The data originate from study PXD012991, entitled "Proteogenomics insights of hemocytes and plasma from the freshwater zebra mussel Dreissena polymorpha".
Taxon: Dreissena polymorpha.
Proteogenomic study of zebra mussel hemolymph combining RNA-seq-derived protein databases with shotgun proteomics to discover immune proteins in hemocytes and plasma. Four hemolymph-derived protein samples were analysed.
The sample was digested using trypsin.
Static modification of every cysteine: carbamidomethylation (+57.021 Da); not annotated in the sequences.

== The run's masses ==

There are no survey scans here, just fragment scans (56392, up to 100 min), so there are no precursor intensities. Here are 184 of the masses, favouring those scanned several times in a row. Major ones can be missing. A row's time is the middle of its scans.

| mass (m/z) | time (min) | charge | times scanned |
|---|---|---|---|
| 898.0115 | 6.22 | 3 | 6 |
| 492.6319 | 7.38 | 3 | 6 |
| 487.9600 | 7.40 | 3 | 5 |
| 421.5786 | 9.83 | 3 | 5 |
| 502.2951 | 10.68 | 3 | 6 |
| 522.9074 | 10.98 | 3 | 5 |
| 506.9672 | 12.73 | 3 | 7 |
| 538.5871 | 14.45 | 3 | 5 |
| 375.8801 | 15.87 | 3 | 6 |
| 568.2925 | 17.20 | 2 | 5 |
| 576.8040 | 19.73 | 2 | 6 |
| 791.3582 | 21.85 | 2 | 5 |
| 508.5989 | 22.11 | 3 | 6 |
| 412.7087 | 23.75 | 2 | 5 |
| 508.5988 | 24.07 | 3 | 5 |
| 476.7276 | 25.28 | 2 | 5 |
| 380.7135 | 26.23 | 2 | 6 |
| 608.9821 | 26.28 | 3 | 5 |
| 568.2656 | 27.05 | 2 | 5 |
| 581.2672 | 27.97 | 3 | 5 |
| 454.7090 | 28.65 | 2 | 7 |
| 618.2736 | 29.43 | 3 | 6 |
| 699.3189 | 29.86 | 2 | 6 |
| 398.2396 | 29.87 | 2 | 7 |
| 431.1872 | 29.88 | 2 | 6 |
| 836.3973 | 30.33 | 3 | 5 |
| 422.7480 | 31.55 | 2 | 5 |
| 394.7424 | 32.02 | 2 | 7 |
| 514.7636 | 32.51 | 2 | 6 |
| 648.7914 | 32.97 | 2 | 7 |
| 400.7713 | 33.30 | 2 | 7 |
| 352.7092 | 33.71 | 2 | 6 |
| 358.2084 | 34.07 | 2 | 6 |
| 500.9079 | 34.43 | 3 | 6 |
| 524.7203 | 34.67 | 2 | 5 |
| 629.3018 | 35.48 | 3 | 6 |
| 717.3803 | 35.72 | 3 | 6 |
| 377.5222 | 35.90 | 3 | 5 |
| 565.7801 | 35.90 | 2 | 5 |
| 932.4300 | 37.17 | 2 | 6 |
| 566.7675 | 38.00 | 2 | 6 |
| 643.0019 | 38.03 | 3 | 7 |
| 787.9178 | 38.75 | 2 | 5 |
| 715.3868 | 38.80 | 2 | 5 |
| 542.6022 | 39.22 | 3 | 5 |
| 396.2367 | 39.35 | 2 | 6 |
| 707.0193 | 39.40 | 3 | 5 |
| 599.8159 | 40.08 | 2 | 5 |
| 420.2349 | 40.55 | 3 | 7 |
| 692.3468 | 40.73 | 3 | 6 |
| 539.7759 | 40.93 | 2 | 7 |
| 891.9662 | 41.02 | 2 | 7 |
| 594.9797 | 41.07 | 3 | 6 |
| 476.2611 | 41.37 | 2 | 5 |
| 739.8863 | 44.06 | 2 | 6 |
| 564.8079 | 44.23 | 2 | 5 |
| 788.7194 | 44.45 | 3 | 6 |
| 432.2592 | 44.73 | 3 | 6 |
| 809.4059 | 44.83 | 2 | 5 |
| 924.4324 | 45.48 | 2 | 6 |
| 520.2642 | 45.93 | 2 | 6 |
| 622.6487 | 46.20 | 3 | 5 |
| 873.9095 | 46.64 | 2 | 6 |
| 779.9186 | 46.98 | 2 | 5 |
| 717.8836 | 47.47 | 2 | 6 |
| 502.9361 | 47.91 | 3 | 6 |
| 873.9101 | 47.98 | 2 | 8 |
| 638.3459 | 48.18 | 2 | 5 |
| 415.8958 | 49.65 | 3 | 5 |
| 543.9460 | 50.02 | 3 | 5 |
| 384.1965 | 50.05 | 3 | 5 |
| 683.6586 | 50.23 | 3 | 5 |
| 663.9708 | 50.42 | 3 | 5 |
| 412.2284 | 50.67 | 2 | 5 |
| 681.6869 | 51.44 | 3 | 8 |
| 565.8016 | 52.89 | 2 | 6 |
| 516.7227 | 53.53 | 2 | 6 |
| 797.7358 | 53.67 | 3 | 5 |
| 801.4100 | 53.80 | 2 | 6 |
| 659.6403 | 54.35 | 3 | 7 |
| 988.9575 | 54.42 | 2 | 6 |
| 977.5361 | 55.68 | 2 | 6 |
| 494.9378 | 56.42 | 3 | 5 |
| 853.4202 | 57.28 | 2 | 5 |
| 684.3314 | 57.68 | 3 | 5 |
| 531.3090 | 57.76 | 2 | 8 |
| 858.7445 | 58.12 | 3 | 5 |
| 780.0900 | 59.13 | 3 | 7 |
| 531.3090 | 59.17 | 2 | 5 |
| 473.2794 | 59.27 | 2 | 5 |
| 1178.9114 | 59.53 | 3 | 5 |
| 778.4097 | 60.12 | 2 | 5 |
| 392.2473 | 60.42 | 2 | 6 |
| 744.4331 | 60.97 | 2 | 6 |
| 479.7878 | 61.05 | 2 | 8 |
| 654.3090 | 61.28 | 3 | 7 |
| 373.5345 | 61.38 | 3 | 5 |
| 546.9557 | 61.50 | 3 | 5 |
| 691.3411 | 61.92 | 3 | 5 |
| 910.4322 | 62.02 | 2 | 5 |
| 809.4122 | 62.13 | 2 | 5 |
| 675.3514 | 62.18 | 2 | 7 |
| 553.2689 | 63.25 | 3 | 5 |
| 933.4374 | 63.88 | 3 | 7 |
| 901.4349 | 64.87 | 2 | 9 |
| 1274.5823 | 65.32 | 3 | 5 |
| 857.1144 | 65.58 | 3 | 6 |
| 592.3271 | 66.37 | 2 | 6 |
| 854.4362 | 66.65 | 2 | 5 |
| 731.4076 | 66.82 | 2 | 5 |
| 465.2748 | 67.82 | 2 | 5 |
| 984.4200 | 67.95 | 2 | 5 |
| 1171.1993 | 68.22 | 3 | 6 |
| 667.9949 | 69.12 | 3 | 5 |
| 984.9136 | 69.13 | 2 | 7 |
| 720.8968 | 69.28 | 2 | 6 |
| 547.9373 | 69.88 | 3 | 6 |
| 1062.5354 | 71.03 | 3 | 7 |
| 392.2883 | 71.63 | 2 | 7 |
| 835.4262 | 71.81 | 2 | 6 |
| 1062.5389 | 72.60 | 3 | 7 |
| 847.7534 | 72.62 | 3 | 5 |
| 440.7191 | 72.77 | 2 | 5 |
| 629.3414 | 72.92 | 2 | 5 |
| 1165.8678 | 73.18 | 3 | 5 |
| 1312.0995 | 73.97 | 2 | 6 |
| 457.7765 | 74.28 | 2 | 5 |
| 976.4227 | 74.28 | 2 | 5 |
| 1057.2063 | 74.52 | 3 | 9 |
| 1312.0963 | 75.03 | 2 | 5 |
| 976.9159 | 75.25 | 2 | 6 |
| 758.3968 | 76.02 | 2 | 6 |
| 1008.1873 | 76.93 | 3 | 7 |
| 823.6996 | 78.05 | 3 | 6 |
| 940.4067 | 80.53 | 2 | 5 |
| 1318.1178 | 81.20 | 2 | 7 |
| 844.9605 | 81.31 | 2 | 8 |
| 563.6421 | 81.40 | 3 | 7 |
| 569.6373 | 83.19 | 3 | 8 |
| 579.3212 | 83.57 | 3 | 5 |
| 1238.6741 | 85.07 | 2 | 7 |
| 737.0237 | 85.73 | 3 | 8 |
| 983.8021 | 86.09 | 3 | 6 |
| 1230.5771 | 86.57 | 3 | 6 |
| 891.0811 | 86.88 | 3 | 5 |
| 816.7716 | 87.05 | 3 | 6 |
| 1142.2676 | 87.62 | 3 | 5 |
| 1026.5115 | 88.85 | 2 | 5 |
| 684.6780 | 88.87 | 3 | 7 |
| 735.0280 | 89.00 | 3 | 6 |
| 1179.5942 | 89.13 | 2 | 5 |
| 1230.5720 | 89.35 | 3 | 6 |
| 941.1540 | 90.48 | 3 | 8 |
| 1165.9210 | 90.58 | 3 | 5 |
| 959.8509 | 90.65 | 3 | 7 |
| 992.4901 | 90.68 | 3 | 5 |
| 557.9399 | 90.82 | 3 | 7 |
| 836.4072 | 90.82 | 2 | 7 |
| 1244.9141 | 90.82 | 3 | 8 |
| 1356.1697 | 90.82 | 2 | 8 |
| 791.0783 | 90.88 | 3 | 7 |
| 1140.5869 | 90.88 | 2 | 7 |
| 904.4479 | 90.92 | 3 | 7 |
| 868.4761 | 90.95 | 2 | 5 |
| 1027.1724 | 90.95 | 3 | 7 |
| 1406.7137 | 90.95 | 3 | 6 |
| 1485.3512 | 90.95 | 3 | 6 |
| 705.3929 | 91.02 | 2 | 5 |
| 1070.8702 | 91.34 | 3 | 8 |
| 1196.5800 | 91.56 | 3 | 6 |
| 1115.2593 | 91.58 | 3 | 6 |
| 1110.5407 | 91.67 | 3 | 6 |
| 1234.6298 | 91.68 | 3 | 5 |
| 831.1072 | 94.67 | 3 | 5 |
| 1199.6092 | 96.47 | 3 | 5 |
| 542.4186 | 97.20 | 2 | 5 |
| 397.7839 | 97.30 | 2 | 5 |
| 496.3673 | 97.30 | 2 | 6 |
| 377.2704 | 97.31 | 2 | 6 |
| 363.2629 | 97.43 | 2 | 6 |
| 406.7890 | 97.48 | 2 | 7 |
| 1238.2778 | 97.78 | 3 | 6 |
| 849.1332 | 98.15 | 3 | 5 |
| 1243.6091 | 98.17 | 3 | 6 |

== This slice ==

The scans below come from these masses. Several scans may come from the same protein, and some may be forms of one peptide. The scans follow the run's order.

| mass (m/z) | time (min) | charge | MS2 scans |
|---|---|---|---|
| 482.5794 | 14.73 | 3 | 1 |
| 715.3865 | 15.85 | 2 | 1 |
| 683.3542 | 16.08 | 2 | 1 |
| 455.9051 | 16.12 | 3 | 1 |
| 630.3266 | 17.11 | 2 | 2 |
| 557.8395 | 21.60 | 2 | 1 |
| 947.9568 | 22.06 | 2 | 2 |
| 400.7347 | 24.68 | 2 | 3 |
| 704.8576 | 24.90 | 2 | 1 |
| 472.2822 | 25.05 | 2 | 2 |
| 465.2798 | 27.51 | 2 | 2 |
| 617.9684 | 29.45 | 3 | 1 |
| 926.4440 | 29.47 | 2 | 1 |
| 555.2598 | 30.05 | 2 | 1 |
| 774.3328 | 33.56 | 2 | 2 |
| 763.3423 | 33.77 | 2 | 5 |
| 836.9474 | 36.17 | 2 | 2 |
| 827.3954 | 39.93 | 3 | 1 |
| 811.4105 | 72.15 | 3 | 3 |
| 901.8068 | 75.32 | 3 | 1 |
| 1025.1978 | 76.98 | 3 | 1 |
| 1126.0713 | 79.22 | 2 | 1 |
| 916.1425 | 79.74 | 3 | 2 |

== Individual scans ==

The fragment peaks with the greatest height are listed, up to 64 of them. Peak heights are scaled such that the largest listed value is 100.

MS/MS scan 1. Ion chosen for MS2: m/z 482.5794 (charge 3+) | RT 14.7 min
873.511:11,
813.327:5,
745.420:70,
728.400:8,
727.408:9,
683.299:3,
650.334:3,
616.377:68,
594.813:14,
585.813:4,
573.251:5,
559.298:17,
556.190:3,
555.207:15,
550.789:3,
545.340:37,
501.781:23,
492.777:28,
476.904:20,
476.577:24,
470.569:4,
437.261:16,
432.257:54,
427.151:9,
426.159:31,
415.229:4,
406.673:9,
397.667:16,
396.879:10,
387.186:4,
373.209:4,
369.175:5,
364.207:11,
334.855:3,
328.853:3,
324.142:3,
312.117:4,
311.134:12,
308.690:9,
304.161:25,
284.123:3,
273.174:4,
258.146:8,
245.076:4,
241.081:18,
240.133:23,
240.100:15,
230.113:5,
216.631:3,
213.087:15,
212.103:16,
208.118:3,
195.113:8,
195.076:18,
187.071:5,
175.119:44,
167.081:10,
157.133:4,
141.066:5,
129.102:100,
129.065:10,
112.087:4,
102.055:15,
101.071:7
Ranking:
1. QEADEKEALKER, probability 0.99
Marked peaks:
m/z 101.071: a1+
m/z 102.055: E immonium
m/z 112.087: R-NH3 immonium
m/z 175.119: y1+
m/z 187.071: internal AD
m/z 208.118: y3-NH3++
m/z 216.631: y3++
m/z 230.113: a2+
m/z 240.100: b2-H2O+
m/z 240.133: internal EK-H2O
m/z 241.081: b2-NH3+
m/z 245.076: internal DE
m/z 258.146: internal EK
m/z 273.174: y4++
m/z 304.161: y2+
m/z 308.690: y5++
m/z 311.134: b3-H2O+
m/z 312.117: b3-NH3+
m/z 364.207: y6-H2O++
m/z 369.175: internal EKE-H2O
m/z 373.209: y6++
m/z 387.186: internal EKE
m/z 396.879: y10+++
m/z 406.673: b7-H2O++
m/z 415.229: y3-NH3+
m/z 426.159: b4-H2O+
m/z 432.257: y3+
m/z 437.261: y7++
m/z 476.577: prec-H2O+++
m/z 476.904: prec-NH3+++
m/z 492.777: y8-H2O++
m/z 501.781: y8++
m/z 545.340: y4+
m/z 555.207: b5-H2O+
m/z 556.190: b5-NH3+
m/z 559.298: y9++
m/z 585.813: y10-H2O++
m/z 594.813: y10++
m/z 616.377: y5+
m/z 650.334: y11-H2O++
m/z 683.299: b6-H2O+
m/z 727.408: y6-H2O+
m/z 728.400: y6-NH3+
m/z 745.420: y6+
m/z 813.327: b7-NH3+
m/z 873.511: y7+

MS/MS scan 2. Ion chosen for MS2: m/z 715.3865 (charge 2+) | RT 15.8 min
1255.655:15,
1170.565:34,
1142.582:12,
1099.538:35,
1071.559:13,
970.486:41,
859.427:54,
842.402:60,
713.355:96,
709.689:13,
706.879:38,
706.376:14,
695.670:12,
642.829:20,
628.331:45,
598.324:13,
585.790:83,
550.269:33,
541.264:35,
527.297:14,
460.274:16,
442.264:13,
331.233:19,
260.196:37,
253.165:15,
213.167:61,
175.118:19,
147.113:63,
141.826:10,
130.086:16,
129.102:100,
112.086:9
Ranking:
1. LRQEADEKEALK, probability 0.99
Marked peaks:
m/z 112.086: R-NH3 immonium
m/z 129.102: y1-H2O+
m/z 130.086: y1-NH3+
m/z 147.113: y1+
m/z 253.165: b2-NH3+
m/z 260.196: y2+
m/z 331.233: y3+
m/z 442.264: y4-H2O+
m/z 460.274: y4+
m/z 527.297: b4+
m/z 541.264: b9-H2O++
m/z 550.269: b9++
m/z 585.790: b10++
m/z 598.324: b5+
m/z 706.376: prec-H2O++
m/z 706.879: prec-NH3++
m/z 713.355: b6+
m/z 842.402: b7+
m/z 970.486: b8+
m/z 1099.538: b9+
m/z 1142.582: y10-H2O+
m/z 1170.565: b10+

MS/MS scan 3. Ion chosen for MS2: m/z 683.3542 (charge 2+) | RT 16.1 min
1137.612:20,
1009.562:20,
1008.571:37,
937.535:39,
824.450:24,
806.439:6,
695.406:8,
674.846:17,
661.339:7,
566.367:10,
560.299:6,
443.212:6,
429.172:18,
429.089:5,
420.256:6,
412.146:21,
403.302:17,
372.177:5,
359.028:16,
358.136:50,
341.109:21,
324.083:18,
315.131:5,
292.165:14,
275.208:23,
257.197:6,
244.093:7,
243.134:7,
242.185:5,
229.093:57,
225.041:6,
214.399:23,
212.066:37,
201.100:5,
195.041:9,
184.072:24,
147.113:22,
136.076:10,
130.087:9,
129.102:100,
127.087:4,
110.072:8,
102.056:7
Ranking:
1. NNEALEEYKKK, probability 0.99
Marked peaks:
m/z 102.056: E immonium
m/z 129.102: y1-H2O+
m/z 130.087: y1-NH3+
m/z 136.076: Y immonium
m/z 147.113: y1+
m/z 201.100: a2+
m/z 212.066: b2-NH3+
m/z 229.093: b2+
m/z 243.134: internal LE
m/z 244.093: internal NE
m/z 257.197: y2-H2O+
m/z 275.208: y2+
m/z 292.165: internal YK
m/z 315.131: internal NEA
m/z 341.109: b3-NH3+
m/z 358.136: b3+
m/z 372.177: internal LEE
m/z 403.302: y3+
m/z 412.146: b4-NH3+
m/z 429.172: b4+
m/z 443.212: internal EALE
m/z 566.367: y4+
m/z 674.846: prec-NH3++
m/z 695.406: y5+
m/z 806.439: y6-H2O+
m/z 824.450: y6+
m/z 937.535: y7+
m/z 1008.571: y8+
m/z 1137.612: y9+

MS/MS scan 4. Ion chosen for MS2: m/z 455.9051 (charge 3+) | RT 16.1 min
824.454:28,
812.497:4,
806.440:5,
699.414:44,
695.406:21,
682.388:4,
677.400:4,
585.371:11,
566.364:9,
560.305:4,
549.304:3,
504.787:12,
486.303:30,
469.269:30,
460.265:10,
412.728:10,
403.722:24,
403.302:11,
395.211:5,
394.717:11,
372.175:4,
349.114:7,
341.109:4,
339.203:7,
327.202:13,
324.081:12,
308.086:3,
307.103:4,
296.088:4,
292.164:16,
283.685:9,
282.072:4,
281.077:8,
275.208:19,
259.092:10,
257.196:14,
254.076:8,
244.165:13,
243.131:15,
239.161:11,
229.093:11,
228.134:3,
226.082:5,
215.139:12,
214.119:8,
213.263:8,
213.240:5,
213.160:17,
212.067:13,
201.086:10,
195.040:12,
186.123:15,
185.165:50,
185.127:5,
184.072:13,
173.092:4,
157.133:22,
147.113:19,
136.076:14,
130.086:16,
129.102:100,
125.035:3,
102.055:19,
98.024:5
Same neutral mass as scan 3, at another charge and at about the same time. Recurring here: that scan's b2+, y1+, y2+, y3+, y4+, y5+ and y6+.
Ranking:
1. NNEALEEYKKK, probability 0.99
Marked peaks:
m/z 102.055: E immonium
m/z 129.102: y1-H2O+
m/z 130.086: y1-NH3+
m/z 136.076: Y immonium
m/z 147.113: y1+
m/z 212.067: b2-NH3+
m/z 229.093: b2+
m/z 257.196: y2-H2O+
m/z 275.208: y2+
m/z 283.685: y4++
m/z 339.203: y5-H2O++
m/z 341.109: b3-NH3+
m/z 372.175: internal LEE
m/z 403.302: y3+
m/z 403.722: y6-H2O++
m/z 412.728: y6++
m/z 460.265: y7-H2O++
m/z 469.269: y7++
m/z 504.787: y8++
m/z 549.304: internal EYKK
m/z 560.305: y9-H2O++
m/z 566.364: y4+
m/z 677.400: y5-H2O+
m/z 695.406: y5+
m/z 806.440: y6-H2O+
m/z 824.454: y6+

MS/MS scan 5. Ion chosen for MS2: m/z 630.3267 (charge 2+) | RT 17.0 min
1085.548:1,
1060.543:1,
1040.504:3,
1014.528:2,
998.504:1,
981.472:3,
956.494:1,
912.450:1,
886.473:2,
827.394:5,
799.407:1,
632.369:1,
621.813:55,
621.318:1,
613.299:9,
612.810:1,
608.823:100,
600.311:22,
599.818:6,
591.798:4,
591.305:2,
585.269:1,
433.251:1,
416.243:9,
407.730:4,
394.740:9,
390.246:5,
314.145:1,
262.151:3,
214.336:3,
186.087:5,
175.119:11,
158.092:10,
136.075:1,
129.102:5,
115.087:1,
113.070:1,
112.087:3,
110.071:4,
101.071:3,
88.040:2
Ranking:
1. NAQDRLEK[Carbamyl]SR, probability 0.85
2. [Carbamyl]-NAQDRLEKSR, probability 0.05
Too few site-determining ions to place the modification firmly.
Marked peaks for the leading candidate:
m/z 88.040: D immonium
m/z 101.071: Q immonium
m/z 112.087: R-NH3 immonium
m/z 158.092: a2+
m/z 175.119: y1+
m/z 186.087: b2+
m/z 262.151: y2+
m/z 314.145: b3+
m/z 407.730: y6-NH3++
m/z 416.243: y6++
m/z 433.251: y3+
m/z 585.269: b5+
m/z 621.318: prec-H2O++
m/z 621.813: prec-NH3++
m/z 799.407: a7+
m/z 827.394: b7+
m/z 981.472: b8-NH3+
m/z 998.504: b8+

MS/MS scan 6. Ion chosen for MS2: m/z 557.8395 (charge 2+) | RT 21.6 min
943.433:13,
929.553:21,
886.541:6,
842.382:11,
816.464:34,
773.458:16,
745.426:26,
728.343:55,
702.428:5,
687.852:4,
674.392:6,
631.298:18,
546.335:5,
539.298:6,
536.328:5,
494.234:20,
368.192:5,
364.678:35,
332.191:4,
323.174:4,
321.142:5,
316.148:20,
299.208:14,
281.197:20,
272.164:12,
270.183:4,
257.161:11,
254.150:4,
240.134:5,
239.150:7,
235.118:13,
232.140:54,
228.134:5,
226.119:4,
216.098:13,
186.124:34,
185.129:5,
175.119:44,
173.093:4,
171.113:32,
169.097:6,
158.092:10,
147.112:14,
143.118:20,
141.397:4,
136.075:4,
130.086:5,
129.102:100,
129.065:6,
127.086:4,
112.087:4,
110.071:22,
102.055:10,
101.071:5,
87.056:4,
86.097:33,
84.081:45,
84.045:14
Ranking:
1. GKLAAQSK[Carbamyl]LR, probability 0.90
Marked peaks:
m/z 84.045: Q-NH3 immonium
m/z 84.081: K-NH3 immonium
m/z 86.097: L/I immonium
m/z 101.071: Q immonium
m/z 112.087: R-NH3 immonium
m/z 158.092: y1-NH3+
m/z 169.097: b2-NH3+
m/z 175.119: y1+
m/z 186.124: b2+
m/z 281.197: b3-H2O+
m/z 299.208: b3+
m/z 546.335: y4+
m/z 674.392: y5+
m/z 745.426: y6+
m/z 816.464: y7+
m/z 929.553: y8+

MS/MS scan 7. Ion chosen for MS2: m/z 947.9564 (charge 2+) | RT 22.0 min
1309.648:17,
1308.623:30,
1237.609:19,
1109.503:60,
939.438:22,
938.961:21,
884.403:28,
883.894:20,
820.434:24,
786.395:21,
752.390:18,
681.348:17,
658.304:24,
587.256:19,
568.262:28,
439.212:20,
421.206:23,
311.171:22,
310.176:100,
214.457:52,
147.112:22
Ranking:
1. KAEEEAKNNEALEEYK, probability 0.99
Marked peaks:
m/z 147.112: y1+
m/z 310.176: y2+
m/z 311.171: b3-H2O+
m/z 421.206: y3-H2O+
m/z 439.212: y3+
m/z 568.262: y4+
m/z 587.256: b5+
m/z 658.304: b6+
m/z 681.348: y5+
m/z 752.390: y6+
m/z 786.395: b7+
m/z 883.894: y15++
m/z 884.403: y15++ isotope
m/z 938.961: prec-H2O++
m/z 939.438: prec-NH3++
m/z 1109.503: y9+
m/z 1237.609: y10+
m/z 1308.623: y11+
m/z 1309.648: b12-H2O+

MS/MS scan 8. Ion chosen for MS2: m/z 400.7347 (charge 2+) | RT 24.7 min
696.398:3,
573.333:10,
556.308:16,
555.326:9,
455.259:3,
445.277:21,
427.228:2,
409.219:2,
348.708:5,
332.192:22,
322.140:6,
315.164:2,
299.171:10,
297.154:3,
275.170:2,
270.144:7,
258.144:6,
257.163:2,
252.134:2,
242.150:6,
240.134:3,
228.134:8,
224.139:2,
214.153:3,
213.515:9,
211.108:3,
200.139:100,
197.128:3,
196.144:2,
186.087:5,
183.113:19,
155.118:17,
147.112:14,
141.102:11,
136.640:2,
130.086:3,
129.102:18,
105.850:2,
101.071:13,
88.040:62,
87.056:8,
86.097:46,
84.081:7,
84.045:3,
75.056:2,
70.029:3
Ranking:
1. NIQLGQK, probability 0.90
Marked peaks:
m/z 84.045: Q-NH3 immonium
m/z 84.081: K-NH3 immonium
m/z 86.097: L/I immonium
m/z 87.056: a1+
m/z 101.071: Q immonium
m/z 129.102: y1-H2O+
m/z 130.086: y1-NH3+
m/z 147.112: y1+
m/z 186.087: internal GQ
m/z 200.139: a2+
m/z 211.108: b2-NH3+
m/z 214.153: internal IQ-CO
m/z 228.134: b2+
m/z 242.150: internal IQ
m/z 258.144: y2-NH3+
m/z 275.170: y2+
m/z 299.171: internal QLG
m/z 315.164: y3-NH3+
m/z 332.192: y3+
m/z 427.228: internal QLGQ
m/z 445.277: y4+
m/z 556.308: y5-NH3+
m/z 573.333: y5+

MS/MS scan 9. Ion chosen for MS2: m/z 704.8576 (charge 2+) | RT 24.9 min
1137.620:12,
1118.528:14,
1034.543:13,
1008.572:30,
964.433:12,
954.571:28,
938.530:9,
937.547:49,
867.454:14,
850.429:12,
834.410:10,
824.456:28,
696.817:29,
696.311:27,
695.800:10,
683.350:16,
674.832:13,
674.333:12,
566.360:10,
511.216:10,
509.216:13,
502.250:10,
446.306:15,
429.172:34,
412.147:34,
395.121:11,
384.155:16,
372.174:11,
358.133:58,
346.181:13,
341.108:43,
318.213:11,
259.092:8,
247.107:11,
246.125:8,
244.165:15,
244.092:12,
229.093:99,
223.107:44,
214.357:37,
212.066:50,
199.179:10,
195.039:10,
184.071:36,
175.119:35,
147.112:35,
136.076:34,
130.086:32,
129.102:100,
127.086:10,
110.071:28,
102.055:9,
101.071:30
Relative to scan 3, the neutral mass is about 43.01 Da heavier. The peaks in common include that scan's b2+, b3+, b4+ and y1+. Shifted by that mass: scan 3's y2+ to 318.213, y3+ to 446.306, y6+ to 867.454.
Ranking:
1. NNEALEEYKK[Carbamyl]K, probability 0.85
Marked peaks:
m/z 102.055: E immonium
m/z 129.102: y1-H2O+
m/z 130.086: y1-NH3+
m/z 136.076: Y immonium
m/z 147.112: y1+
m/z 212.066: b2-NH3+
m/z 229.093: b2+
m/z 318.213: y2+
m/z 341.108: b3-NH3+
m/z 358.133: b3+
m/z 372.174: internal LEE
m/z 412.147: b4-NH3+
m/z 429.172: b4+
m/z 446.306: y3+
m/z 850.429: y6-NH3+
m/z 867.454: y6+
m/z 1034.543: y8-NH3+

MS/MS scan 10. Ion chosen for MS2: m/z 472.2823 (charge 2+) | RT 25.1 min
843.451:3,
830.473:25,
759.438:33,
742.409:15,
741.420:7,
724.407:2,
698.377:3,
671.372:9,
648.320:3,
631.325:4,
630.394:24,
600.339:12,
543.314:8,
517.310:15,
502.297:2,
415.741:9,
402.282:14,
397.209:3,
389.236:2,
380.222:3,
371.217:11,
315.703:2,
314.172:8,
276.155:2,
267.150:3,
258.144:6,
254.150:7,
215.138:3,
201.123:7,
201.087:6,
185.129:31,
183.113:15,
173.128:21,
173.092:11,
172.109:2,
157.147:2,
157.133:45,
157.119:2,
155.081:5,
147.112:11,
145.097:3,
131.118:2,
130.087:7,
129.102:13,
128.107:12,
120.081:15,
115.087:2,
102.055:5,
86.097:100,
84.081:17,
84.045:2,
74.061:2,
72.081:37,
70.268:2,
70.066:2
Ranking:
1. LAEIDRVK, probability 0.99
Marked peaks:
m/z 72.081: V immonium
m/z 84.045: E-H2O immonium
m/z 84.081: K-NH3 immonium
m/z 86.097: L/I immonium
m/z 102.055: E immonium
m/z 129.102: y1-H2O+
m/z 130.087: y1-NH3+
m/z 147.112: y1+
m/z 157.133: a2+
m/z 173.092: internal AE-CO
m/z 185.129: b2+
m/z 201.087: internal AE
m/z 314.172: b3+
m/z 315.703: y5++
m/z 371.217: y6-H2O++
m/z 380.222: y6++
m/z 402.282: y3+
m/z 415.741: y7++
m/z 517.310: y4+
m/z 630.394: y5+
m/z 698.377: b6+
m/z 741.420: y6-H2O+
m/z 742.409: y6-NH3+
m/z 759.438: y6+
m/z 830.473: y7+

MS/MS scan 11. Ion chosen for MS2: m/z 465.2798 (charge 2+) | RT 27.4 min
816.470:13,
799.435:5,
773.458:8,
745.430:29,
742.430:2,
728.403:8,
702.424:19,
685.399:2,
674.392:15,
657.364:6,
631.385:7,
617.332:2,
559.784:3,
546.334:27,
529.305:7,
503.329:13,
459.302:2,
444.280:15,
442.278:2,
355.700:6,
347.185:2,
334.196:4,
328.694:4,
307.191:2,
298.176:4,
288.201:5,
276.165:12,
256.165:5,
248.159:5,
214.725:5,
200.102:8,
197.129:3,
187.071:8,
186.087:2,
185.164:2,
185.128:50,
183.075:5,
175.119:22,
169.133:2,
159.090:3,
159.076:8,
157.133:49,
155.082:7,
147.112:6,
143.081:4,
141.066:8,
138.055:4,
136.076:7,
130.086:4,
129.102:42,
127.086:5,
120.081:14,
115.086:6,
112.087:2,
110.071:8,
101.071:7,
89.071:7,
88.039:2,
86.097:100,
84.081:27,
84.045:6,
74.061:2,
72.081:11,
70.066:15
Against scan 6, the neutral mass is about 185.12 Da lighter. Shared peaks include that scan's y1+, y4+, y5+, y6+ and y7+.
Ranking:
1. LAAQSK[Carbamyl]LR, probability 0.90
Marked peaks:
m/z 84.045: Q-NH3 immonium
m/z 86.097: L/I immonium
m/z 101.071: Q immonium
m/z 112.087: R-NH3 immonium
m/z 115.086: internal AA-CO
m/z 143.081: internal AA
m/z 157.133: a2+
m/z 175.119: y1+
m/z 185.128: b2+
m/z 200.102: internal AQ
m/z 256.165: b3+
m/z 288.201: y2+
m/z 328.694: y5-H2O++
m/z 442.278: y3-NH3+
m/z 459.302: y3+
m/z 529.305: y4-NH3+
m/z 546.334: y4+
m/z 657.364: y5-NH3+
m/z 674.392: y5+
m/z 728.403: y6-NH3+
m/z 745.430: y6+
m/z 799.435: y7-NH3+
m/z 816.470: y7+

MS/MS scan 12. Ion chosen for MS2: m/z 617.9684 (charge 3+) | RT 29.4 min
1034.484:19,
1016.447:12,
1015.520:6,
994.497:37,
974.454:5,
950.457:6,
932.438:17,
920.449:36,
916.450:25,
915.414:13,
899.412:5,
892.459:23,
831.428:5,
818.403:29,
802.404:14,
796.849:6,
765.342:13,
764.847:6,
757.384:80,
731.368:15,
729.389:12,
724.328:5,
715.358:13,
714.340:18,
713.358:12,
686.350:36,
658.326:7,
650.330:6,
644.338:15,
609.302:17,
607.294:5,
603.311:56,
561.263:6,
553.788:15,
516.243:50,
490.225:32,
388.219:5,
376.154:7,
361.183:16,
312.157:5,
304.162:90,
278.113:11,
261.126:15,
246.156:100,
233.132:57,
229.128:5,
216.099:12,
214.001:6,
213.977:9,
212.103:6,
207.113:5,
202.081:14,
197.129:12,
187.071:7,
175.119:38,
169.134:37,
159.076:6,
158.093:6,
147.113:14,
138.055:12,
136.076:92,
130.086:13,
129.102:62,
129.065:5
Ranking:
1. VARETEAYNSQIEDAR, probability 0.99
Marked peaks:
m/z 136.076: Y immonium
m/z 158.093: y1-NH3+
m/z 159.076: internal DA-CO
m/z 175.119: y1+
m/z 187.071: internal DA
m/z 202.081: internal NS
m/z 216.099: internal SQ
m/z 229.128: y2-NH3+
m/z 246.156: y2+
m/z 278.113: internal YN
m/z 361.183: y3+
m/z 490.225: y4+
m/z 561.263: b10++
m/z 603.311: y5+
m/z 686.350: b6+
m/z 713.358: y6-H2O+
m/z 714.340: y6-NH3+
m/z 729.389: a7+
m/z 731.368: y6+
m/z 757.384: b7+
m/z 818.403: y7+
m/z 915.414: y8-NH3+
m/z 920.449: b8+
m/z 932.438: y8+
m/z 1034.484: b9+
Looks chimeric with: M[Oxidation]LDAEDM[Oxidation]VNSAKPDER/3 at m/z 618.27, with b2+ 261.126, y2+ 304.162, b3+ 376.154, y4+ 516.243, y5+ 644.338, y7+ 802.404, y8+ 916.450, y9+ 1015.520

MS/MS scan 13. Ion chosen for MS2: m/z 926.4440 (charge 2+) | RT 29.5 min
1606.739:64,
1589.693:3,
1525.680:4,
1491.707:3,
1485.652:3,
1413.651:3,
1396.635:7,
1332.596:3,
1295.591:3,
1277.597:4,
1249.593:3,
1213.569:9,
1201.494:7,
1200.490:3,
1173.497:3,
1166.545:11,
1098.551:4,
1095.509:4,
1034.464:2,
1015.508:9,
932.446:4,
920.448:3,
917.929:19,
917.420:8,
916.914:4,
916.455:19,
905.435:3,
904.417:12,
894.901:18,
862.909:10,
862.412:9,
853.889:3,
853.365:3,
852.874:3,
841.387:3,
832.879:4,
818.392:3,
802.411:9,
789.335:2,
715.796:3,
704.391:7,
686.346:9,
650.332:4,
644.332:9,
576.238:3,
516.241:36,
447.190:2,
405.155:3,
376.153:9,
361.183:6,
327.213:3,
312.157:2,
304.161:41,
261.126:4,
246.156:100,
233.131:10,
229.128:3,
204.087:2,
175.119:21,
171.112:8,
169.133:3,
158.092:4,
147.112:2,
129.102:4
The same neutral mass as scan 12, in a different charge state and at about the same time. Shared peaks include scan 12's b6+, b8+, y1+, y2+, y3+, y7+ and y8+.
Ranking:
1. VARETEAYNSQIEDAR, probability 0.99
Marked peaks:
m/z 158.092: y1-NH3+
m/z 171.112: b2+
m/z 175.119: y1+
m/z 229.128: y2-NH3+
m/z 246.156: y2+
m/z 327.213: b3+
m/z 361.183: y3+
m/z 686.346: b6+
m/z 818.392: y7+
m/z 832.879: y14-NH3++
m/z 841.387: y14++
m/z 917.929: prec-NH3++
m/z 920.448: b8+
m/z 932.446: y8+
m/z 1095.509: y9+
m/z 1166.545: y10+
m/z 1249.593: b11+
m/z 1295.591: y11+
m/z 1396.635: y12+
m/z 1491.707: b13+
m/z 1525.680: y13+
m/z 1589.693: b14-NH3+
m/z 1606.739: b14+
Looks chimeric with: M[Oxidation]LDAEDM[Oxidation]VNSAKPDER/2 at m/z 926.90, with b2+ 261.126, y2+ 304.161, b3+ 376.153, b4+ 447.190, y4+ 516.241, b5+ 576.238, y5+ 644.332, y7+ 802.411, y8+ 916.455

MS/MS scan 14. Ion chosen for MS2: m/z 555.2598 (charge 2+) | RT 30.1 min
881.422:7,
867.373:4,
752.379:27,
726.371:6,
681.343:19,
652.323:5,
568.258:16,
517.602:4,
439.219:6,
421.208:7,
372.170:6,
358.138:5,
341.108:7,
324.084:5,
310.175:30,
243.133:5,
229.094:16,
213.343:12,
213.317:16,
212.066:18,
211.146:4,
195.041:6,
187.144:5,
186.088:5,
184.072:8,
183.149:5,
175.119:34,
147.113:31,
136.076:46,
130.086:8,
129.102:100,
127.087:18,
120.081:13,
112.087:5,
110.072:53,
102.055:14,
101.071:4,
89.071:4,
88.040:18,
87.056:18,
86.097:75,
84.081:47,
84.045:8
Compared with scan 4, the neutral mass is about 256.19 Da lighter. Shared peaks include scan 4's b2+ and y1+. Shifted by that mass: scan 4's y4+ to 310.175 (y2+ here), y5+ to 439.219 (y3+ here), y6+ to 568.258 (y4+ here).
Ranking:
1. NNEALEEYK, probability 0.99
Marked peaks:
m/z 84.045: E-H2O immonium
m/z 84.081: K-NH3 immonium
m/z 86.097: L/I immonium
m/z 87.056: a1+
m/z 102.055: E immonium
m/z 129.102: y1-H2O+
m/z 130.086: y1-NH3+
m/z 136.076: Y immonium
m/z 147.113: y1+
m/z 212.066: b2-NH3+
m/z 229.094: b2+
m/z 243.133: internal LE
m/z 310.175: y2+
m/z 341.108: b3-NH3+
m/z 358.138: b3+
m/z 421.208: y3-H2O+
m/z 439.219: y3+
m/z 568.258: y4+
m/z 681.343: y5+
m/z 752.379: y6+
m/z 881.422: y7+

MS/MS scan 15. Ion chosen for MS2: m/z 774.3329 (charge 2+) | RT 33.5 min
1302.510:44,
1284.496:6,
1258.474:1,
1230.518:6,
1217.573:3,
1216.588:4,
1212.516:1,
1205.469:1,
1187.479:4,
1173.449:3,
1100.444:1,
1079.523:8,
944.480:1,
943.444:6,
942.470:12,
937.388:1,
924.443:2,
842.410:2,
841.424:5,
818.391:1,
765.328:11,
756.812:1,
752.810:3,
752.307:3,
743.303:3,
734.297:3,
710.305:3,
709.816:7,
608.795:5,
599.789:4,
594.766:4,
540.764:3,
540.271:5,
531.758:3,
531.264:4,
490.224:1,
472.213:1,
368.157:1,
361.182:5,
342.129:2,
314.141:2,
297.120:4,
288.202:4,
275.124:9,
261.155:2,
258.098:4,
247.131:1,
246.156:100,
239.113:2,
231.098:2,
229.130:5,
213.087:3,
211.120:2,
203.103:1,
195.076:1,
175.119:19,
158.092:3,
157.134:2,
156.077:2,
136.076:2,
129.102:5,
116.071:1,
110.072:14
Against scan 13, the neutral mass is about 304.22 Da lighter. Shared peaks include scan 13's y1+, y2+, y3+ and y7+. Moved by the same mass: that scan's b13+ to 1187.479 (b10+ here), b14+ to 1302.510 (b11+ here).
Ranking:
1. ETEAYNSQIEDAR with a sodium ion in place of a proton (+21.982 Da) (unlocalised), probability 0.90
Marked peaks:
m/z 136.076: Y immonium
m/z 158.092: y1-NH3+
m/z 175.119: y1+
m/z 203.103: a2+
m/z 213.087: b2-H2O+
m/z 229.130: y2-NH3+
m/z 231.098: b2+
m/z 246.156: y2+
m/z 361.182: y3+
m/z 472.213: y4-H2O+
m/z 490.224: y4+
m/z 709.816: y12++
m/z 765.328: prec-H2O++
m/z 818.391: y7+
m/z 1187.479: b10+
m/z 1284.496: b11-H2O+
m/z 1302.510: b11+

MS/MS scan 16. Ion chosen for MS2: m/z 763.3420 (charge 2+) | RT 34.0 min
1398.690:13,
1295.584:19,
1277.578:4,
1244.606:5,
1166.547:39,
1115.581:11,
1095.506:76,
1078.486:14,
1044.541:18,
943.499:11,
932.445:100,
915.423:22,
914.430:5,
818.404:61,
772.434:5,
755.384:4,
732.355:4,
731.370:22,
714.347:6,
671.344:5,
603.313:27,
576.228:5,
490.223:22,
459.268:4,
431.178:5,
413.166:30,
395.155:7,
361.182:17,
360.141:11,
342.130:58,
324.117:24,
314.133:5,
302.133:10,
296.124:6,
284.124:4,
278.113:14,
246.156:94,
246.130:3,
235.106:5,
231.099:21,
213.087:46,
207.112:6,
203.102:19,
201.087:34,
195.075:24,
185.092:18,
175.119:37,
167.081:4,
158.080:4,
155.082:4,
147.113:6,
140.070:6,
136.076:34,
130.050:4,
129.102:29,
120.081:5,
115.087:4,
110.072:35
Relative to scan 15, this peptide measures about 21.98 Da lighter. Shared peaks include that scan's b2+, y1+, y2+, y3+, y4+ and y7+.
Ranking:
1. ETEAYNSQIEDAR, probability 0.99
Marked peaks:
m/z 136.076: Y immonium
m/z 175.119: y1+
m/z 201.087: internal EA
m/z 203.102: a2+
m/z 207.112: internal AY-CO
m/z 213.087: b2-H2O+
m/z 231.099: b2+
m/z 235.106: internal AY
m/z 246.156: y2+
m/z 278.113: internal YN
m/z 284.124: internal TEA-H2O
m/z 302.133: internal TEA
m/z 342.130: b3-H2O+
m/z 360.141: b3+
m/z 361.182: y3+
m/z 413.166: b4-H2O+
m/z 431.178: b4+
m/z 490.223: y4+
m/z 576.228: b5-H2O+
m/z 603.313: y5+
m/z 714.347: y6-NH3+
m/z 731.370: y6+
m/z 818.404: y7+
m/z 914.430: y8-H2O+
m/z 915.423: y8-NH3+
m/z 932.445: y8+
m/z 1078.486: y9-NH3+
m/z 1095.506: y9+
m/z 1166.547: y10+
m/z 1277.578: y11-H2O+
m/z 1295.584: y11+
Looks chimeric with: KGPEATGNALENGLR/2 at m/z 763.90, with y4+ 459.268, y7+ 772.434, y9+ 943.499, y10+ 1044.541, y11+ 1115.581, y14+ 1398.690

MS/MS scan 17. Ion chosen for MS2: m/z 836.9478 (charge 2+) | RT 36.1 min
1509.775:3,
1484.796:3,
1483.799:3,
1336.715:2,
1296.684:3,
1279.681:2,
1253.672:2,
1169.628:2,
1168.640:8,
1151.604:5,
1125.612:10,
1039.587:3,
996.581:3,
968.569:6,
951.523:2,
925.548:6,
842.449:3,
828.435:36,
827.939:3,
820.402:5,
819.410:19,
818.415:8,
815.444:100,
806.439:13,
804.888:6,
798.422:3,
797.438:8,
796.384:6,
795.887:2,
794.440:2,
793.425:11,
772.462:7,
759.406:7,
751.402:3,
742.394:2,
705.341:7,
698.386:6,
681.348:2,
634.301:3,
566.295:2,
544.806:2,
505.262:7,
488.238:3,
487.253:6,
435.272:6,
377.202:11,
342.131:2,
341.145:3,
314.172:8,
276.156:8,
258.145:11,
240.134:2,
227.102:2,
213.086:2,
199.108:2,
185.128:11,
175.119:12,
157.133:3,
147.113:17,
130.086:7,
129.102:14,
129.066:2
Against scan 10, the neutral mass is about 729.33 Da heavier. The peaks in common include scan 10's b2+, b3+, b6+ and y1+.
Ranking:
1. LAEIDRVK[Carbamyl]AEQTEK, probability 0.90
Marked peaks:
m/z 129.102: y1-H2O+
m/z 130.086: y1-NH3+
m/z 147.113: y1+
m/z 157.133: a2+
m/z 185.128: b2+
m/z 258.145: y2-H2O+
m/z 276.156: y2+
m/z 314.172: b3+
m/z 377.202: y3+
m/z 487.253: y4-H2O+
m/z 488.238: y4-NH3+
m/z 505.262: y4+
m/z 634.301: y5+
m/z 681.348: b6-NH3+
m/z 698.386: b6+
m/z 705.341: y6+
m/z 797.438: b7+
m/z 827.939: prec-H2O++
m/z 828.435: prec-NH3++
m/z 951.523: b8-NH3+
m/z 968.569: b8+
m/z 1039.587: b9+
m/z 1151.604: b10-NH3+
m/z 1168.640: b10+
m/z 1279.681: b11-NH3+
m/z 1296.684: b11+
m/z 1509.775: b13-NH3+

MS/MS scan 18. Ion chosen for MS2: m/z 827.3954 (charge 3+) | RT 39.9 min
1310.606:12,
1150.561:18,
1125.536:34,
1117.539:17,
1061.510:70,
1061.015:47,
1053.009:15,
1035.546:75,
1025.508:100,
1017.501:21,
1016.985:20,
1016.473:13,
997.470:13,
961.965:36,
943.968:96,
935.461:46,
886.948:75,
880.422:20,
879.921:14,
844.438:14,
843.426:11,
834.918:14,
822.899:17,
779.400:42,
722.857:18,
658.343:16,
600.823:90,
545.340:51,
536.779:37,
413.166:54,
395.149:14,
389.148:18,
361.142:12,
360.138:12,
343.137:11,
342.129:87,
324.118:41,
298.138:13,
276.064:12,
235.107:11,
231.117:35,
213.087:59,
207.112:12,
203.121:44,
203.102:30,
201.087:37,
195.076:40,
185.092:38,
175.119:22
Ranking:
1. ETEAYNSQIEDARNAQDRLEK, probability 0.99
Marked peaks:
m/z 201.087: internal EA
m/z 203.102: a2+
m/z 207.112: internal AY-CO
m/z 213.087: b2-H2O+
m/z 235.107: internal AY
m/z 342.129: b3-H2O+
m/z 360.138: b3+
m/z 413.166: b4-H2O+
m/z 545.340: y4+
m/z 600.823: y10++
m/z 658.343: y11++
m/z 722.857: y12++
m/z 779.400: y13++
m/z 834.918: y14-NH3++
m/z 843.426: y14++
m/z 886.948: y15++
m/z 935.461: y16-NH3++
m/z 943.968: y16++
m/z 1016.985: y17-NH3++
m/z 1025.508: y17++
m/z 1061.015: y18++
m/z 1061.510: y18++ isotope
m/z 1125.536: y19++

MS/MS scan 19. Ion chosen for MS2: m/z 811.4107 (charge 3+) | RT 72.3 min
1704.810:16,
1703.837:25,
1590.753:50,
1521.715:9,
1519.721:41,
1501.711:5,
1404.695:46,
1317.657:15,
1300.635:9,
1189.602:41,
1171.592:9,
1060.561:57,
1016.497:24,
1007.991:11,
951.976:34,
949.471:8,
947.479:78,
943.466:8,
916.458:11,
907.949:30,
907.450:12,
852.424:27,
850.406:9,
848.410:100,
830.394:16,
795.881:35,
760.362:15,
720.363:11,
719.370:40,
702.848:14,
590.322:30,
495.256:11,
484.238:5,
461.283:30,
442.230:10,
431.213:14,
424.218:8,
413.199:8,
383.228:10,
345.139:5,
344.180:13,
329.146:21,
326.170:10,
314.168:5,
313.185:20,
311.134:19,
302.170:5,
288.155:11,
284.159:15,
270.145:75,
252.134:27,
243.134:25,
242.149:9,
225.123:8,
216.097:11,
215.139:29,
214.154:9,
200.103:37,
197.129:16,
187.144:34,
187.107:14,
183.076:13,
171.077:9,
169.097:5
Ranking:
1. VSTLEAQLADSQELVEEETRGK, probability 0.99
Marked peaks:
m/z 169.097: b2-H2O+
m/z 187.107: b2+
m/z 187.144: internal TL-CO
m/z 197.129: internal TL-H2O
m/z 200.103: internal AQ
m/z 214.154: internal QL-CO
m/z 215.139: internal TL
m/z 216.097: internal SQ
m/z 225.123: internal LE-H2O
m/z 242.149: internal QL
m/z 243.134: internal LE
m/z 270.145: b3-H2O+
m/z 284.159: internal STL-H2O
m/z 288.155: b3+
m/z 302.170: internal STL
m/z 311.134: internal EAQ-H2O
m/z 313.185: internal AQL
m/z 314.168: internal LEA
m/z 326.170: internal TLE-H2O
m/z 329.146: internal EAQ
m/z 344.180: internal TLE
m/z 345.139: internal SQE
m/z 383.228: b4-H2O+
m/z 431.213: internal STLE
m/z 442.230: internal LEAQ
m/z 461.283: y4+
m/z 590.322: y5+
m/z 702.848: y12++
m/z 719.370: y6+
m/z 760.362: y13++
m/z 795.881: y14++
m/z 830.394: y7-H2O+
m/z 848.410: y7+
m/z 852.424: y15++
m/z 907.450: y16-H2O++
m/z 907.949: y16-NH3++
m/z 916.458: y16++
m/z 943.466: y17-NH3++
m/z 947.479: y8+
m/z 951.976: y17++
m/z 1007.991: y18-NH3++
m/z 1016.497: y18++
m/z 1060.561: y9+
m/z 1171.592: y10-H2O+
m/z 1189.602: y10+
m/z 1300.635: y11-NH3+
m/z 1317.657: y11+
m/z 1404.695: y12+
m/z 1501.711: y13-H2O+
m/z 1519.721: y13+
m/z 1590.753: y14+
m/z 1703.837: y15+

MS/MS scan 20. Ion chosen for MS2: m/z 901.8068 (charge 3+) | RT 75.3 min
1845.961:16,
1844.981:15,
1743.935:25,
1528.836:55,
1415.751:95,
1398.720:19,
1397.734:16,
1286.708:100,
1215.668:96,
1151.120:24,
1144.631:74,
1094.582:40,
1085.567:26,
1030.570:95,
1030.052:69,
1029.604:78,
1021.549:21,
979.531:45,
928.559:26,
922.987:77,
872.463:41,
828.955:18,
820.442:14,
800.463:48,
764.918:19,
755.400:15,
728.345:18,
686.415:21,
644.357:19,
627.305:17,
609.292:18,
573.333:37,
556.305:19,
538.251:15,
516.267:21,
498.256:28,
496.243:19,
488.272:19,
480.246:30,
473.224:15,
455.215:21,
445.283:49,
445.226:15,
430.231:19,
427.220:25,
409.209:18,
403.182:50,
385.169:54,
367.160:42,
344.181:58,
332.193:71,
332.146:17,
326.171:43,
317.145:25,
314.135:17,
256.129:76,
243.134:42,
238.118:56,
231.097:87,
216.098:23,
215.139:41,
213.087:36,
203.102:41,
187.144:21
Against scan 8, the neutral mass is about 1902.94 Da heavier. Shared peaks include that scan's y3+, y4+ and y5+.
Ranking:
1. ATTELETLTSQLEAADTKNIQLGQK, probability 0.99
Marked peaks:
m/z 187.144: internal TL-CO
m/z 203.102: internal TT
m/z 213.087: internal TE-H2O
m/z 215.139: internal TL
m/z 216.098: internal SQ
m/z 231.097: internal TE
m/z 243.134: internal EL
m/z 256.129: b3-H2O+
m/z 314.135: internal TTE-H2O
m/z 317.145: internal TSQ
m/z 326.171: internal TEL-H2O
m/z 332.146: internal TTE
m/z 332.193: y3+
m/z 344.181: internal TEL
m/z 385.169: b4-H2O+
m/z 403.182: b4+
m/z 430.231: internal LTSQ
m/z 445.226: internal TTEL
m/z 445.283: y4+
m/z 473.224: internal TELE
m/z 488.272: a5+
m/z 498.256: b5-H2O+
m/z 516.267: b5+
m/z 556.305: y5-NH3+
m/z 573.333: y5+
m/z 627.305: b6-H2O+
m/z 686.415: y6+
m/z 728.345: b7-H2O+
m/z 764.918: y14++
m/z 800.463: y7+
m/z 820.442: y15-NH3++
m/z 828.955: y15++
m/z 872.463: y16++
m/z 922.987: y17++
m/z 928.559: y8+
m/z 979.531: y18++
m/z 1021.549: y19-NH3++
m/z 1029.604: y9+
m/z 1030.052: y19++
m/z 1085.567: y20-H2O++
m/z 1094.582: y20++
m/z 1144.631: y10+
m/z 1151.120: y21++
m/z 1215.668: y11+
m/z 1286.708: y12+
m/z 1397.734: y13-H2O+
m/z 1398.720: y13-NH3+
m/z 1415.751: y13+
m/z 1528.836: y14+
m/z 1743.935: y16+
m/z 1844.981: y17+

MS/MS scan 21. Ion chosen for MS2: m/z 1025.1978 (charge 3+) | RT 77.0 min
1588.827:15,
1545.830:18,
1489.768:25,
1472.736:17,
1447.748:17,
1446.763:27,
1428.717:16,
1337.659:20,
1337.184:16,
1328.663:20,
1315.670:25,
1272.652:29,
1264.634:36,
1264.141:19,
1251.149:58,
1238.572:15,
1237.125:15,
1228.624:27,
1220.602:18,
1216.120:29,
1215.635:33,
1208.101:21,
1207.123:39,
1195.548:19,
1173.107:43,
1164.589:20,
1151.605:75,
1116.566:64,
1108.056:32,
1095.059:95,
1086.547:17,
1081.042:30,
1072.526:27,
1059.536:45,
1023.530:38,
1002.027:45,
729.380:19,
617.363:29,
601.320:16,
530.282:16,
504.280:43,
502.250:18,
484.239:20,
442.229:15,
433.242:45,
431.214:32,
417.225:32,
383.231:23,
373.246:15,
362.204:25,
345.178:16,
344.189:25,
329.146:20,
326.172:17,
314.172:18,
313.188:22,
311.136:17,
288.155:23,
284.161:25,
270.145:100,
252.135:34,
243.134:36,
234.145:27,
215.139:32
Compared with scan 19, this peptide measures about 641.36 Da heavier. The peaks in common include that scan's b3+. Shifted by that mass, divided by the ion's charge: scan 19's y7+ to 1489.768 (y13+ here), y8+ to 1588.827 (y14+ here), y12++ to 1023.530 (y18++ here), y13++ to 1081.042 (y19++ here), y14++ to 1116.566 (y20++ here).
Ranking:
1. VSTLEAQLADSQELVEEETRGK[Carbamyl]LAAQSK, probability 0.75
Marked peaks:
m/z 215.139: internal TL
m/z 234.145: y2+
m/z 243.134: internal LE
m/z 270.145: b3-H2O+
m/z 288.155: b3+
m/z 311.136: internal EAQ-H2O
m/z 313.188: internal AQL
m/z 314.172: internal LEA
m/z 329.146: internal EAQ
m/z 345.178: y3-NH3+
m/z 362.204: y3+
m/z 383.231: b4-H2O+
m/z 431.214: internal STLE
m/z 433.242: y4+
m/z 442.229: internal LEAQ
m/z 504.280: y5+
m/z 530.282: b5+
m/z 601.320: b6+
m/z 617.363: y6+
m/z 729.380: b7+
m/z 1023.530: y18++
m/z 1072.526: y19-NH3++
m/z 1081.042: y19++
m/z 1108.056: y20-NH3++
m/z 1116.566: y20++
m/z 1164.589: y21-NH3++
m/z 1173.107: y21++
m/z 1220.602: b22-NH3++
m/z 1228.624: y22-NH3++
m/z 1237.125: y22++
m/z 1264.141: y23-NH3++
m/z 1264.634: y23-NH3++ isotope
m/z 1272.652: y23++
m/z 1328.663: y24-NH3++
m/z 1337.184: y24++
m/z 1472.736: y13-NH3+
m/z 1489.768: y13+
m/z 1588.827: y14+

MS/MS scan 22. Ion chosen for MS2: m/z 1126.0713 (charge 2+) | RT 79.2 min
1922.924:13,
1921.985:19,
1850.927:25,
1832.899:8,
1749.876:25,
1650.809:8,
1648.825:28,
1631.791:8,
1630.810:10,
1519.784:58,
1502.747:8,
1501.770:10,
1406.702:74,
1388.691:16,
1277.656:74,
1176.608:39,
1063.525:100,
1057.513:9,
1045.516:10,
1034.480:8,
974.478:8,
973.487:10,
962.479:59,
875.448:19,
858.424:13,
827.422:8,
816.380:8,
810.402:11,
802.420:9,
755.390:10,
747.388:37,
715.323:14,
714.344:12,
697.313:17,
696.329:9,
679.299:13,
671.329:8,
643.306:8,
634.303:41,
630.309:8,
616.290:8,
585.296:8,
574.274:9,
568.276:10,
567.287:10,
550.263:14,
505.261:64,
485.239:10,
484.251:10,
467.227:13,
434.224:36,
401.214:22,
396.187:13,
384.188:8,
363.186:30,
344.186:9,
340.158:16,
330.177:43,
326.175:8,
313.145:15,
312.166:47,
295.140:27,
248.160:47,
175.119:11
Ranking:
1. ASK[Carbamyl]ATTELETLTSQLEAADTK, probability 0.90
Marked peaks:
m/z 248.160: y2+
m/z 312.166: b3-H2O+
m/z 330.177: b3+
m/z 363.186: y3+
m/z 384.188: b4-NH3+
m/z 401.214: b4+
m/z 434.224: y4+
m/z 484.251: b5-H2O+
m/z 485.239: b5-NH3+
m/z 505.261: y5+
m/z 585.296: b6-H2O+
m/z 616.290: y6-H2O+
m/z 634.303: y6+
m/z 714.344: b7-H2O+
m/z 715.323: b7-NH3+
m/z 747.388: y7+
m/z 827.422: b8-H2O+
m/z 858.424: y8-NH3+
m/z 875.448: y8+
m/z 962.479: y9+
m/z 974.478: b9+
m/z 1045.516: y10-H2O+
m/z 1057.513: b10-H2O+
m/z 1063.525: y10+
m/z 1176.608: y11+
m/z 1277.656: y12+
m/z 1388.691: y13-H2O+
m/z 1406.702: y13+
m/z 1501.770: y14-H2O+
m/z 1502.747: y14-NH3+
m/z 1519.784: y14+
m/z 1630.810: y15-H2O+
m/z 1631.791: y15-NH3+
m/z 1648.825: y15+
m/z 1749.876: y16+
m/z 1832.899: y17-H2O+
m/z 1850.927: y17+

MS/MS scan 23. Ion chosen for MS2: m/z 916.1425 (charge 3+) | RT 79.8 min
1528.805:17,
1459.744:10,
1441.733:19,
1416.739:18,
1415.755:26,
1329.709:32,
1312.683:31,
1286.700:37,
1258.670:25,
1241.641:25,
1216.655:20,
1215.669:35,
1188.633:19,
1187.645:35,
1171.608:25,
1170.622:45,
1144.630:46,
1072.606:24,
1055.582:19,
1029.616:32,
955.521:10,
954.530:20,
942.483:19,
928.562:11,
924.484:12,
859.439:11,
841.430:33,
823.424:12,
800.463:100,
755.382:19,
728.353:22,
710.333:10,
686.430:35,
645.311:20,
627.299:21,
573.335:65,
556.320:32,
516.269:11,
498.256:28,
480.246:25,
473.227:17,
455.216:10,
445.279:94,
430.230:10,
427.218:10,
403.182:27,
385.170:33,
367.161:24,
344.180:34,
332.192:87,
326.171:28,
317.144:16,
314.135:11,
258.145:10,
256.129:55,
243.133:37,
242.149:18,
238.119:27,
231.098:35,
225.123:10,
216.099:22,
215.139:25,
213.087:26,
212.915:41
Ranking: no peptide assigned

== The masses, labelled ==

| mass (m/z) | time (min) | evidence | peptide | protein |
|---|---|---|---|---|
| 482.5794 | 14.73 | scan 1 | QEADEKEALKER | Myosin motor domain-containing protein (A0A9D4RDQ0) |
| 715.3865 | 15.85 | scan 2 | LRQEADEKEALK | Myosin motor domain-containing protein (A0A9D4RDQ0) |
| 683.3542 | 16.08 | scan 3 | NNEALEEYKKK | Myosin motor domain-containing protein (A0A9D4RDQ0) |
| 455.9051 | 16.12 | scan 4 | NNEALEEYKKK | Myosin motor domain-containing protein (A0A9D4RDQ0) |
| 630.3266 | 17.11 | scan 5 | NAQDRLEK[Carbamyl]SR (site uncertain) | Myosin motor domain-containing protein (A0A9D4RDQ0) |
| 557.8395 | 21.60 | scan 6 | GKLAAQSK[Carbamyl]LR | Myosin motor domain-containing protein (A0A9D4RDQ0) |
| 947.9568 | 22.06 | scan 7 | KAEEEAKNNEALEEYK | Myosin motor domain-containing protein (A0A9D4RDQ0) |
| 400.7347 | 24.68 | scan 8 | NIQLGQK | Myosin motor domain-containing protein (A0A9D4RDQ0) |
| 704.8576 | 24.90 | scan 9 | NNEALEEYKK[Carbamyl]K | Myosin motor domain-containing protein (A0A9D4RDQ0) |
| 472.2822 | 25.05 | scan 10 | LAEIDRVK | Myosin motor domain-containing protein (A0A9D4RDQ0) |
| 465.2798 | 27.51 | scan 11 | LAAQSK[Carbamyl]LR | Myosin motor domain-containing protein (A0A9D4RDQ0) |
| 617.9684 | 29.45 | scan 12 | VARETEAYNSQIEDAR | Myosin motor domain-containing protein (A0A9D4RDQ0) |
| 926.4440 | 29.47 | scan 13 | VARETEAYNSQIEDAR | Myosin motor domain-containing protein (A0A9D4RDQ0) |
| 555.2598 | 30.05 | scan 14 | NNEALEEYK | Myosin motor domain-containing protein (A0A9D4RDQ0) |
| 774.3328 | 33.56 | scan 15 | ETEAYNSQIEDAR plus a sodium ion in place of a proton (+21.982 Da), site not determined | Myosin motor domain-containing protein (A0A9D4RDQ0) |
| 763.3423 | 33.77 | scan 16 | ETEAYNSQIEDAR | Myosin motor domain-containing protein (A0A9D4RDQ0) |
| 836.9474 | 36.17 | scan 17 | LAEIDRVK[Carbamyl]AEQTEK | Myosin motor domain-containing protein (A0A9D4RDQ0) |
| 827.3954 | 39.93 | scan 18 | ETEAYNSQIEDARNAQDRLEK | Myosin motor domain-containing protein (A0A9D4RDQ0) |
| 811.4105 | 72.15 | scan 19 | VSTLEAQLADSQELVEEETRGK | Myosin motor domain-containing protein (A0A9D4RDQ0) |
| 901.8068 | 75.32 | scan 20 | ATTELETLTSQLEAADTKNIQLGQK | Myosin motor domain-containing protein (A0A9D4RDQ0) |
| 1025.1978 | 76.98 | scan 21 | VSTLEAQLADSQELVEEETRGK[Carbamyl]LAAQSK (uncertain) | Myosin motor domain-containing protein (A0A9D4RDQ0), if the peptide is right |
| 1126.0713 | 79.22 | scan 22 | ASK[Carbamyl]ATTELETLTSQLEAADTK | Myosin motor domain-containing protein (A0A9D4RDQ0) |
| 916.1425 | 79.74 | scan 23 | unassigned | - |

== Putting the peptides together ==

- Scans 1, 2, 3, 4, 5, 6, 7, 8, 9, 10, 11, 12, 13, 14, 15, 16, 17, 18, 19, 20 and 22: 17 peptides of Myosin motor domain-containing protein (DPMN_026642, A0A9D4RDQ0). These scans cover residues 1161-1244 and 1272-1315 of its 1856 residues. Scan 21 may belong here too.